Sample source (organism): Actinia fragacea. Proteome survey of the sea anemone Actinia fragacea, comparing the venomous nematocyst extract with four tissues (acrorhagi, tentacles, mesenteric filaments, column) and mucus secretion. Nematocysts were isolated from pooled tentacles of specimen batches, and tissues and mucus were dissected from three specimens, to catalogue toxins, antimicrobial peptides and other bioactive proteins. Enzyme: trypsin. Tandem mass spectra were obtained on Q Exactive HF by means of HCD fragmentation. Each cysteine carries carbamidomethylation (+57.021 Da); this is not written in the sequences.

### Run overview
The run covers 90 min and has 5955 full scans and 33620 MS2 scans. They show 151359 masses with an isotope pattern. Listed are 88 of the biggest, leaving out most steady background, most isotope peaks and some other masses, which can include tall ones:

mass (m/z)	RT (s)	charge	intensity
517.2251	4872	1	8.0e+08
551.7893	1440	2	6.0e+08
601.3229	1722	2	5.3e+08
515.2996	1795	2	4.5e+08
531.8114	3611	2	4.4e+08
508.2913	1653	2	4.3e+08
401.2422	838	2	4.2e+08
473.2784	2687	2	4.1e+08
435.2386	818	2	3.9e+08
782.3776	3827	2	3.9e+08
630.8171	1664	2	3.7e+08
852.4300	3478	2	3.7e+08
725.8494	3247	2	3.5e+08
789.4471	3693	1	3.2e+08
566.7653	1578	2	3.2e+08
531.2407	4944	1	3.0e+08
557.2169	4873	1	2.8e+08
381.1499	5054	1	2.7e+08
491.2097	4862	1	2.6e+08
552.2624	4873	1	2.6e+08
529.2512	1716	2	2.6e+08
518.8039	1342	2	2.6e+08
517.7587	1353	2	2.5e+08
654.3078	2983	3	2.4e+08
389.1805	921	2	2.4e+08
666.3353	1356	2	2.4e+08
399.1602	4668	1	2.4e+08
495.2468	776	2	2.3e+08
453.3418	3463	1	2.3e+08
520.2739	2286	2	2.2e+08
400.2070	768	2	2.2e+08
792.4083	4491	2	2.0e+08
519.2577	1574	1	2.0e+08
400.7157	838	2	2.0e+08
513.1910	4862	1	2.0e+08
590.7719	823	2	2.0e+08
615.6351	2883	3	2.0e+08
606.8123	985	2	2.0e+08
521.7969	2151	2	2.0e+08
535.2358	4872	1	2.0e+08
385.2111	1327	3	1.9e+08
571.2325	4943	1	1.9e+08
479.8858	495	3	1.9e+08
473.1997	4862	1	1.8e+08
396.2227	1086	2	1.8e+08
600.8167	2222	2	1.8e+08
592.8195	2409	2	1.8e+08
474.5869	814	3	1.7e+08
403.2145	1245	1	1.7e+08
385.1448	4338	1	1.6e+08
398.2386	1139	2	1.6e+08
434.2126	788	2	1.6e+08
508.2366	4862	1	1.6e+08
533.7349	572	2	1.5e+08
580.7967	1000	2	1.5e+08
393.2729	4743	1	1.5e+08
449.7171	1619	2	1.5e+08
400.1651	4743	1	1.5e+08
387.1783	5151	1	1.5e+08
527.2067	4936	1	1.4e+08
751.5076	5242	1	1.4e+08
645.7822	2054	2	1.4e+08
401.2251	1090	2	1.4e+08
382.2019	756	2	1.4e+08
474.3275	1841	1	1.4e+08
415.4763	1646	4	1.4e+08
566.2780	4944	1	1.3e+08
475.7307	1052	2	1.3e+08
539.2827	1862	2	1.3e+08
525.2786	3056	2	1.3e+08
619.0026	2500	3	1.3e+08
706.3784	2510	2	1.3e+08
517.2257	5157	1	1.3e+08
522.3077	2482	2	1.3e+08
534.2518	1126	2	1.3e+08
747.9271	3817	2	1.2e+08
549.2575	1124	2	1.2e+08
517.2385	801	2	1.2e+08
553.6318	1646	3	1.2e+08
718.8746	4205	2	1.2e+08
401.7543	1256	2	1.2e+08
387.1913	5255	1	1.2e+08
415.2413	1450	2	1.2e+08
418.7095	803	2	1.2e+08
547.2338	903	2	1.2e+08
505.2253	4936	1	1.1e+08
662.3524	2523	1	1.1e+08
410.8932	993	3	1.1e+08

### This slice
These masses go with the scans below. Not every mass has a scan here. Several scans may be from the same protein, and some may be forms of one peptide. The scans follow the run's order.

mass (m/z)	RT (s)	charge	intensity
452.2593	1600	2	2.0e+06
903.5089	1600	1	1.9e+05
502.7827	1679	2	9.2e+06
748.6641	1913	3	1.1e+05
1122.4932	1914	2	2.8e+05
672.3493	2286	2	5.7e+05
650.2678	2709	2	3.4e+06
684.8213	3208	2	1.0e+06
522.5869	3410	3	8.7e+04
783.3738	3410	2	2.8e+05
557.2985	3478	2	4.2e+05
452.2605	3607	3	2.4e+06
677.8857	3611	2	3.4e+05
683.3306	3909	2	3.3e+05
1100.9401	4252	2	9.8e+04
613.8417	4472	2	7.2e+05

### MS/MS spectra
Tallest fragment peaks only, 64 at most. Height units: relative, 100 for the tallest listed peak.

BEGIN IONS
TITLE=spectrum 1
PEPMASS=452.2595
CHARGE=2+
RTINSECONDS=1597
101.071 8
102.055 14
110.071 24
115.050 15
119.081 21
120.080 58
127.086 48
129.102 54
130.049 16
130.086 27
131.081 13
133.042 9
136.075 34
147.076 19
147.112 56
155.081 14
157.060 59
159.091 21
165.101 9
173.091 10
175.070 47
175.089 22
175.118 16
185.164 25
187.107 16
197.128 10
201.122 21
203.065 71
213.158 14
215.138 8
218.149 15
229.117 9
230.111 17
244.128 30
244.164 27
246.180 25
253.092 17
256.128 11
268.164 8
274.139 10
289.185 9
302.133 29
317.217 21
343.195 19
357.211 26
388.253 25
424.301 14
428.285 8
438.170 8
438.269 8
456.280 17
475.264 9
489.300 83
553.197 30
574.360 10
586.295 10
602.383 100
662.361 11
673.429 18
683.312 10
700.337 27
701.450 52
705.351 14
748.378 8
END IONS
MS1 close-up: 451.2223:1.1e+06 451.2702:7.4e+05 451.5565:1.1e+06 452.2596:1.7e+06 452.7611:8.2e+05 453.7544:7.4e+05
Marked peaks:
129.102  y1-H2O
130.086  y1-NH3
147.112  y1
175.070  a2
203.065  b2
244.128  internal TAA
246.180  y2
274.139  a3
302.133  b3
317.217  y3
343.195  internal TAAV
357.211  internal LTAA
388.253  y4
489.300  y5
602.383  y6
701.450  y7
Proposed peptides:
  SDVLTAAVK (99%)
Source protein: Beta-hexosaminidase (LOC116287940, A0A6P8HD84, Actinia tenebrosa)

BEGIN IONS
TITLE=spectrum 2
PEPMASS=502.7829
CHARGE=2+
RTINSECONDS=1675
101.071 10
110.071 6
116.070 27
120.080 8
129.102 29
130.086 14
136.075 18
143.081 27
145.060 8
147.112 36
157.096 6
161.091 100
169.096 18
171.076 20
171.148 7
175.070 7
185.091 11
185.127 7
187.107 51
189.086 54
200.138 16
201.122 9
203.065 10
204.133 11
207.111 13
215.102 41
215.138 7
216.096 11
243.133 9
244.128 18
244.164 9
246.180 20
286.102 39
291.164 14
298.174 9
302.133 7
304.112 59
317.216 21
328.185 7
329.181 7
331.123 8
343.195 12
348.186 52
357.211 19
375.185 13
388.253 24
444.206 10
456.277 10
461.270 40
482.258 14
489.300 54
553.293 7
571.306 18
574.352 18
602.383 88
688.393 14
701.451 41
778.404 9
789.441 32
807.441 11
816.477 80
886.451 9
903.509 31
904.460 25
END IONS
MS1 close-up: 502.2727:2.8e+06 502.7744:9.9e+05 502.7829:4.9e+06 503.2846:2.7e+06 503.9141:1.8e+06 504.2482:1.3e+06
Compared with scan 1, this peptide measures about 101.05 Da heavier. Shared peaks include scan 1's y1, y2, y3, y4, y5, y6 and y7. Shifted by that mass: scan 1's b2 to 304.112 (b3 here).
Marked peaks:
129.102  y1-H2O
130.086  y1-NH3
143.081  internal AA
147.112  y1
161.091  a2
171.076  b2-H2O
175.070  internal SD-CO
187.107  internal DV-CO
189.086  b2
203.065  internal SD
215.102  internal DV
215.138  internal LT
244.128  internal TAA
246.180  y2
286.102  b3-H2O
302.133  internal SDV
304.112  b3
317.216  y3
328.185  internal DVL
343.195  internal TAAV
357.211  internal LTAA
388.253  y4
489.300  y5
602.383  y6
701.451  y7
816.477  y8
903.509  y9
Proposed peptides:
  TSDVLTAAVK (99%)
Source protein: Beta-hexosaminidase (LOC116287940, A0A6P8HD84, Actinia tenebrosa)

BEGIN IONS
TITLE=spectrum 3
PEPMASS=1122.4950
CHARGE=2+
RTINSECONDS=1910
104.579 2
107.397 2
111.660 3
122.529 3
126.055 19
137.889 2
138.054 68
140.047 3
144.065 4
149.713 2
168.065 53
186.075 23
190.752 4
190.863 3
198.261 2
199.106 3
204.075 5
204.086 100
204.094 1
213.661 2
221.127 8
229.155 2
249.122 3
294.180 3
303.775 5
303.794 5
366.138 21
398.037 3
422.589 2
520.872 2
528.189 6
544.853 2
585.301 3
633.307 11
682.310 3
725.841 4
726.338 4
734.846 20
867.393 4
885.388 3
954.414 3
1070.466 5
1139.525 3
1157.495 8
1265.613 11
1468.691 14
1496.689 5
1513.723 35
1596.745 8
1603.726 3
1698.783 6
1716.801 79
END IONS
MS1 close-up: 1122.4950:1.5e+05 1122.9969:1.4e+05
Marked peaks:
138.054  HexNAc fragment
144.065  HexNAc fragment
168.065  HexNAc-2H2O
186.075  HexNAc-H2O
199.106  internal PT
204.086  HexNAc
221.127  a2
249.122  b2
366.138  HexHexNAc
528.189  Hex2HexNAc
633.307  y12^2
682.310  y6
867.393  y8
954.414  y9
1139.525  b11
1265.613  y12
1513.723  Y0
1716.801  Y1
Proposed peptides:
  TFPTLSGQGSYNN(HexNAc2Hex2)K (90%)
Source protein: Beta-hexosaminidase (LOC116287940, A0A6P8HD84, Actinia tenebrosa)

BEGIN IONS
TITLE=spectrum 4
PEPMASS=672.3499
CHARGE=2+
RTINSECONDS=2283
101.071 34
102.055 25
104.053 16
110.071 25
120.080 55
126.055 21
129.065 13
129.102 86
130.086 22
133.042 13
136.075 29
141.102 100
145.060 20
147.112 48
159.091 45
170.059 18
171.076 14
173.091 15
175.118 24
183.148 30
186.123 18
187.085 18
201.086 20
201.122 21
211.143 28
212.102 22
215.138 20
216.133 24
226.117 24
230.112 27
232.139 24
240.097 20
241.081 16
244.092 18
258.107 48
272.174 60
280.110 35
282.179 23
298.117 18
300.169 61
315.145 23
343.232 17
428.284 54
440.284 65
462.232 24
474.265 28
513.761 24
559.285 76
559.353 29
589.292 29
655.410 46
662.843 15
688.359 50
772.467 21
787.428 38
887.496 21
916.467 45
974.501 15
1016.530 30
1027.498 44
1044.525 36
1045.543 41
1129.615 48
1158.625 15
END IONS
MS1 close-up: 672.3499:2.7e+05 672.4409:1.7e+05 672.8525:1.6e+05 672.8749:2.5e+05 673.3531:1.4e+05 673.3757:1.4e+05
Marked peaks:
101.071  Imm-Q
102.055  Imm-E
129.102  y1-H2O
130.086  y1-NH3
147.112  y1
159.091  Imm-W
272.174  a2
300.169  b2
474.265  y4
513.761  y9-H2O^2
589.292  y5
688.359  y6
787.428  y7
916.467  y8
1027.498  y9-NH3
1044.525  y9
Proposed peptides:
  IWQEVVDNNVK (99%)
Source protein: Beta-hexosaminidase (LOC116287940, A0A6P8HD84, Actinia tenebrosa)

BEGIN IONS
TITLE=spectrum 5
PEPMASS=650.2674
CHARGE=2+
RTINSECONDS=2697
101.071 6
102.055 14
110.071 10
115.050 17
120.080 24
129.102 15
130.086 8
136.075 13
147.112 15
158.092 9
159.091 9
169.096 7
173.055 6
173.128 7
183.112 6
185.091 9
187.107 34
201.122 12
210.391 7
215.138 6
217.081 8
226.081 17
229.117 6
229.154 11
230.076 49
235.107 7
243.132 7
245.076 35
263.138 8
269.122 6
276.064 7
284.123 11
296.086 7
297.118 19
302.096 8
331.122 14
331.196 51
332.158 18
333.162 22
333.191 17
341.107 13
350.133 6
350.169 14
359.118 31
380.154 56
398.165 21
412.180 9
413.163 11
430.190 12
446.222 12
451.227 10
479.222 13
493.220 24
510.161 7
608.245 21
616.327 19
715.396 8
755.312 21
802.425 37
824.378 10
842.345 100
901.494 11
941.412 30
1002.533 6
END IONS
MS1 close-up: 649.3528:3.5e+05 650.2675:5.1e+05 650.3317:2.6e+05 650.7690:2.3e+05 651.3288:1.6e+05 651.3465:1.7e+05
Marked peaks:
102.055  Imm-E
115.050  b2
120.080  Imm-F
129.102  y1-H2O
130.086  y1-NH3
147.112  y1
159.091  Imm-W
230.076  b3
302.096  internal GDE
331.122  a4
333.191  y2
341.107  b4-H2O
350.133  internal SFD
359.118  b4
413.163  y6-NH3^2
493.220  y3
510.161  internal SFDC
608.245  y4
755.312  y5
842.345  y6
941.412  y7
Proposed peptides:
  GGDEVSFDCWK (99%)
Source protein: Beta-hexosaminidase (LOC116287940, A0A6P8HD84, Actinia tenebrosa)

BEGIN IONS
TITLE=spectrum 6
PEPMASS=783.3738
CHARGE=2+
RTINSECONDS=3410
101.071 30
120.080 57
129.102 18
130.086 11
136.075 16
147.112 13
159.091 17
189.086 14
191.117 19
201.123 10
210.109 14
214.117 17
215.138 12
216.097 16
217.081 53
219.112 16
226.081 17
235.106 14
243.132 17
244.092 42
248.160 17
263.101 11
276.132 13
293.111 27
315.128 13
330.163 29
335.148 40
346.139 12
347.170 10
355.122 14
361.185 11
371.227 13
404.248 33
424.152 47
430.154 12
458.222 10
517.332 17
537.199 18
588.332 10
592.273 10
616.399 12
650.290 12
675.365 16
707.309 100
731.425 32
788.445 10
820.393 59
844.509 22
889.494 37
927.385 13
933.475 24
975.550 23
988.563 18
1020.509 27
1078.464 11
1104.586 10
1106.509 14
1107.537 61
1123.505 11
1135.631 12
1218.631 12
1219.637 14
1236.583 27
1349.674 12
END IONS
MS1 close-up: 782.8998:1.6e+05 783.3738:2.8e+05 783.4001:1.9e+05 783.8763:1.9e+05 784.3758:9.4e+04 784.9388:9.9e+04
Marked peaks:
189.086  a2
217.081  b2
330.163  b3
335.148  y2
371.227  internal SLLG
537.199  y4
650.290  y5
707.309  y6
820.393  y7
933.475  y8
1020.509  y9
1107.537  y10
1236.583  y11
1349.674  y12
Proposed peptides:
  SELESSLLGLSDCR (99%)
Source protein: 3-hydroxyisobutyryl-CoA hydrolase, mitochondrial (LOC116292511, A0A6P8HL99, Actinia tenebrosa)

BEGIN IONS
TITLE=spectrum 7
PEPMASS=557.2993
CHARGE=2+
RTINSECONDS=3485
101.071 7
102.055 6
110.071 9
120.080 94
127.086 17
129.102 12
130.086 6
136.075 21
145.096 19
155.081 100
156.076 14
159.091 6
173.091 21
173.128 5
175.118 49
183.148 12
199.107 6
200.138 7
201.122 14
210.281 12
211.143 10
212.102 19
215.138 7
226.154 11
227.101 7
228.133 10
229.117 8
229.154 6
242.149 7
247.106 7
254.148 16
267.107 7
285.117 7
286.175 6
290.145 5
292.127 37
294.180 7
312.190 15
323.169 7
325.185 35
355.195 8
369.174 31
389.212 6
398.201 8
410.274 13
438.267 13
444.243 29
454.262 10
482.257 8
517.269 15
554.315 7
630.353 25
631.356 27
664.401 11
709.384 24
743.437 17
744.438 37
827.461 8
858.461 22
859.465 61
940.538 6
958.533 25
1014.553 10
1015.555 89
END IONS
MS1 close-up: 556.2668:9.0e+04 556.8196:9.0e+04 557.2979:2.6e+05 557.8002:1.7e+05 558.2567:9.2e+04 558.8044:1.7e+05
Marked peaks:
102.055  Imm-E
110.071  Imm-H
120.080  Imm-F
156.076  y1
267.107  y2-H2O
285.117  y2
292.127  b3
355.195  y6^2
398.201  y3
709.384  y6
Proposed peptides:
  SGFLPTIIEH (80%)
  other (20%)
Source protein: Myotrophin-like (LOC116294760, A0A6P8HS28, Actinia tenebrosa), if the peptide is right

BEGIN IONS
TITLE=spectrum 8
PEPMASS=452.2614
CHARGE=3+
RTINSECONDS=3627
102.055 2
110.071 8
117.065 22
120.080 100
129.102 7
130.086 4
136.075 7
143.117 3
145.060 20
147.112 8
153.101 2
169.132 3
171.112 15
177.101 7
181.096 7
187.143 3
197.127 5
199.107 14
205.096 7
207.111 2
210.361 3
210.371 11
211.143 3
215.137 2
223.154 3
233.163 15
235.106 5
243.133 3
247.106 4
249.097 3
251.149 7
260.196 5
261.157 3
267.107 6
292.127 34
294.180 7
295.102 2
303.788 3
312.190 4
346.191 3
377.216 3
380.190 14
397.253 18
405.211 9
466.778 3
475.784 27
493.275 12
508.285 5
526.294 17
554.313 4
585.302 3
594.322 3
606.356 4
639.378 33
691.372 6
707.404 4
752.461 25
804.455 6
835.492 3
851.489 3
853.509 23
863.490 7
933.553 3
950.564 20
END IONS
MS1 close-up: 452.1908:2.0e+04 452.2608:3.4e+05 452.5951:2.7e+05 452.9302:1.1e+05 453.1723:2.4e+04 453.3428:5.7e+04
Marked peaks:
102.055  Imm-E
110.071  Imm-H
117.065  a2
120.080  Imm-F
129.102  y1-H2O
130.086  y1-NH3
145.060  b2
147.112  y1
171.112  internal PT-CO
177.101  internal GF-CO
181.096  internal PT-H2O
187.143  internal TI-CO
197.127  internal TI-H2O
199.107  internal PT
205.096  internal GF
211.143  internal LP
215.137  internal TI
223.154  internal HL-CO
233.163  internal FL-CO
243.133  internal IE
249.097  internal EH-H2O
251.149  internal HL
260.196  y2
261.157  internal FL
267.107  internal EH
292.127  b3
294.180  internal LPT-H2O
312.190  internal LPT
377.216  a4
380.190  internal IEH
397.253  y3
405.211  b4
466.778  y8-H2O^2
475.784  y8^2
493.275  internal IIEH
508.285  y4-H2O
526.294  y4
554.313  internal PTIIE
585.302  b6-H2O
639.378  y5
691.372  internal PTIIEH
752.461  y6
835.492  y7-H2O
853.509  y7
950.564  y8
Proposed peptides:
  SGFLPTIIEHLK (99%)
Source protein: Myotrophin-like (LOC116294760, A0A6P8HS28, Actinia tenebrosa)

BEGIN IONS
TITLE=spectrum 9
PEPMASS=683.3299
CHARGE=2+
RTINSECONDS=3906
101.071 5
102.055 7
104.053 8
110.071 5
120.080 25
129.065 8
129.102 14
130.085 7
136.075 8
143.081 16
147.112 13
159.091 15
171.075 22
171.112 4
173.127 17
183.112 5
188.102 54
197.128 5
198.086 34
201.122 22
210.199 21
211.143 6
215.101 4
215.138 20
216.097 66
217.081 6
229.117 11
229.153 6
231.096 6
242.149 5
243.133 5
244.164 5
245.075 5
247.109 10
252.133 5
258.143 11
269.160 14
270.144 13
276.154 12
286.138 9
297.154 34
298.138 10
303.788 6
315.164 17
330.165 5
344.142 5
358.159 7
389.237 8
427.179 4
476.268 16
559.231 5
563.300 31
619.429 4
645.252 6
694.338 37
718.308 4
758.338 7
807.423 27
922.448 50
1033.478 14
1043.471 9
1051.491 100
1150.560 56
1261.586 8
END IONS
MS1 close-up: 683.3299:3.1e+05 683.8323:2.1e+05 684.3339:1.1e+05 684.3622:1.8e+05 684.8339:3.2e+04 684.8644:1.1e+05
Marked peaks:
102.055  Imm-E
104.053  Imm-M
129.102  y1-H2O
130.085  y1-NH3
147.112  y1
173.127  internal TV-CO
183.112  internal TV-H2O
188.102  a2
198.086  b2-H2O
201.122  internal TV
215.138  internal LE-CO
216.097  b2
217.081  internal ED-CO
229.117  internal VE
243.133  internal LE
245.075  internal ED
258.143  y2-H2O
276.154  y2
297.154  b3-H2O
298.138  b3-NH3
315.164  b3
330.165  internal TVE
344.142  internal VED
358.159  internal EDI
389.237  y3
427.179  b4-NH3
476.268  y4
559.231  b5
563.300  y5
694.338  y6
807.423  y7
922.448  y8
1033.478  y9-H2O
1051.491  y9
1150.560  y10
Proposed peptides:
  NTVEDIMSSLEK (99%)
Source protein: 3-hydroxyisobutyryl-CoA hydrolase, mitochondrial (LOC116292511, A0A6P8HL99, Actinia tenebrosa)

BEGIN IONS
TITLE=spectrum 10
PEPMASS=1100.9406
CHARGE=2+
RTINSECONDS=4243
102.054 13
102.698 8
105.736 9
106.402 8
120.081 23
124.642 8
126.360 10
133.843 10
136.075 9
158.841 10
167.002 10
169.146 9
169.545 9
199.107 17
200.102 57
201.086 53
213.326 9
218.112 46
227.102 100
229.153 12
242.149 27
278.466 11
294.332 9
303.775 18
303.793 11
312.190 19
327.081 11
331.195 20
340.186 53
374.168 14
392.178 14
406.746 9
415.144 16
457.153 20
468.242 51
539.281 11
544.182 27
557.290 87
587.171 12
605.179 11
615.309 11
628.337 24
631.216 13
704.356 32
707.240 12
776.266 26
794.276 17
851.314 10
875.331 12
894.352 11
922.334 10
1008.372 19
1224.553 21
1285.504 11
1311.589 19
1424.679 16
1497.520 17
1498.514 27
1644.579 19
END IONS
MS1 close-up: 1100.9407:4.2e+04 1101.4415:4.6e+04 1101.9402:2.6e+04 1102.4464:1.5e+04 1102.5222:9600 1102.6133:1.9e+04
Marked peaks:
102.054  Imm-E
120.081  Imm-F
136.075  Imm-Y
200.102  y2-H2O
201.086  y2-NH3
218.112  y2
331.195  y3
340.186  internal PEI
374.168  internal EFP
415.144  b4
457.153  internal PDDE
468.242  internal PEIQ
539.281  y5-H2O
544.182  b5
557.290  y5
631.216  b6
704.356  y6
776.266  b7-H2O
794.276  b7
875.331  b8-H2O
1008.372  b9
1497.520  b13
1498.514  b13 M+1
1644.579  b14
Proposed peptides:
  SPDDESYVDCAEEFPEIQA (99%)
Source protein: Myotrophin-like (LOC116294760, A0A6P8HS28, Actinia tenebrosa)

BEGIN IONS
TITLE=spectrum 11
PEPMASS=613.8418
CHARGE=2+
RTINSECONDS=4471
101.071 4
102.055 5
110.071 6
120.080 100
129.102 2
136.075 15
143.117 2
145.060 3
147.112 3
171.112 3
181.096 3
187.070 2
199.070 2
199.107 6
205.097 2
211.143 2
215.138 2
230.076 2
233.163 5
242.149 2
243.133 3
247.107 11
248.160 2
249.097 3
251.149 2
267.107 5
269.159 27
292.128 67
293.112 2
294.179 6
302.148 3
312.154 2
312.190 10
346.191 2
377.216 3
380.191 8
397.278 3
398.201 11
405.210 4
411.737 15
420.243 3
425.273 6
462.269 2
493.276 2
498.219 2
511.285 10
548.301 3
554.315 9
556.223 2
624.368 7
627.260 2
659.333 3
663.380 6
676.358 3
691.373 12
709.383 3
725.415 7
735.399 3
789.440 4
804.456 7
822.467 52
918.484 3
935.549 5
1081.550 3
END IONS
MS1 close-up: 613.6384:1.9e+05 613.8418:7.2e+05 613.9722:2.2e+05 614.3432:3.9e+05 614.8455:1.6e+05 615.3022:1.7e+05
Against scan 8, the neutral mass is about 128.09 Da lighter. Shared peaks include scan 8's b2, b3 and b4. Shifted by that mass: that scan's y3 to 269.159 (y2 here), y4 to 398.201 (y3 here), y5 to 511.285 (y4 here), y6 to 624.368 (y5 here), y7 to 725.415 (y6 here).
Marked peaks:
102.055  Imm-E
110.071  Imm-H
120.080  Imm-F
145.060  b2
171.112  internal PT-CO
181.096  internal PT-H2O
199.107  internal PT
205.097  internal GF
211.143  internal LP
215.138  internal TI
243.133  internal IE
249.097  internal EH-H2O
251.149  y2-H2O
267.107  internal EH
269.159  y2
292.128  b3
294.179  internal LPT-H2O
312.190  internal LPT
377.216  a4
380.191  y3-H2O
398.201  y3
405.210  b4
411.737  y7^2
425.273  internal LPTI
493.276  y4-H2O
511.285  y4
554.315  internal PTIIE
624.368  y5
691.373  internal PTIIEH
725.415  y6
804.456  y7-H2O
822.467  y7
935.549  y8
Proposed peptides:
  SGFLPTIIEHL (99%)
Source protein: Myotrophin-like (LOC116294760, A0A6P8HS28, Actinia tenebrosa)

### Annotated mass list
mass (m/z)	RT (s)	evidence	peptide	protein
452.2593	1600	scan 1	SDVLTAAVK	Beta-hexosaminidase (A0A6P8HD84)
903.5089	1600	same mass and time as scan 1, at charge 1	SDVLTAAVK	Beta-hexosaminidase (A0A6P8HD84)
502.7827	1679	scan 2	TSDVLTAAVK	Beta-hexosaminidase (A0A6P8HD84)
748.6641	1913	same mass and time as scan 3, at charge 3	TFPTLSGQGSYNN(HexNAc2Hex2)K	Beta-hexosaminidase (A0A6P8HD84)
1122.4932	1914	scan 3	TFPTLSGQGSYNN(HexNAc2Hex2)K	Beta-hexosaminidase (A0A6P8HD84)
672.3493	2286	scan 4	IWQEVVDNNVK	Beta-hexosaminidase (A0A6P8HD84)
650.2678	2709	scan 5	GGDEVSFDCWK	Beta-hexosaminidase (A0A6P8HD84)
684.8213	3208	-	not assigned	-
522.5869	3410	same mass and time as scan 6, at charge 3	SELESSLLGLSDCR	3-hydroxyisobutyryl-CoA hydrolase, mitochondrial (A0A6P8HL99)
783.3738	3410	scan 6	SELESSLLGLSDCR	3-hydroxyisobutyryl-CoA hydrolase, mitochondrial (A0A6P8HL99)
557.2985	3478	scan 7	SGFLPTIIEH (uncertain)	Myotrophin-like (A0A6P8HS28), if the peptide is right
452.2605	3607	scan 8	SGFLPTIIEHLK	Myotrophin-like (A0A6P8HS28)
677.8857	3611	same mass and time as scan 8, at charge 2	SGFLPTIIEHLK	Myotrophin-like (A0A6P8HS28)
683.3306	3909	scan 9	NTVEDIMSSLEK	3-hydroxyisobutyryl-CoA hydrolase, mitochondrial (A0A6P8HL99)
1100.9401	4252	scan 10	SPDDESYVDCAEEFPEIQA	Myotrophin-like (A0A6P8HS28)
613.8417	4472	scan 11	SGFLPTIIEHL	Myotrophin-like (A0A6P8HS28)

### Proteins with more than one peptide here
- Scans 1, 2, 3, 4 and 5: 5 peptides of Beta-hexosaminidase (LOC116287940, A0A6P8HD84, Actinia tenebrosa). These scans cover residues 82-91, 236-249, 339-349 and 391-401 of its 547 residues.
- Scans 6 and 9: 2 peptides of 3-hydroxyisobutyryl-CoA hydrolase, mitochondrial (LOC116292511, A0A6P8HL99, Actinia tenebrosa). These scans cover residues 225-238 and 277-288 of its 388 residues.
- Scans 8, 10 and 11: 3 peptides of Myotrophin-like (LOC116294760, A0A6P8HS28, Actinia tenebrosa). These scans cover residues 20-31 and 107-125 of its 134 residues. Scan 7 may belong here too.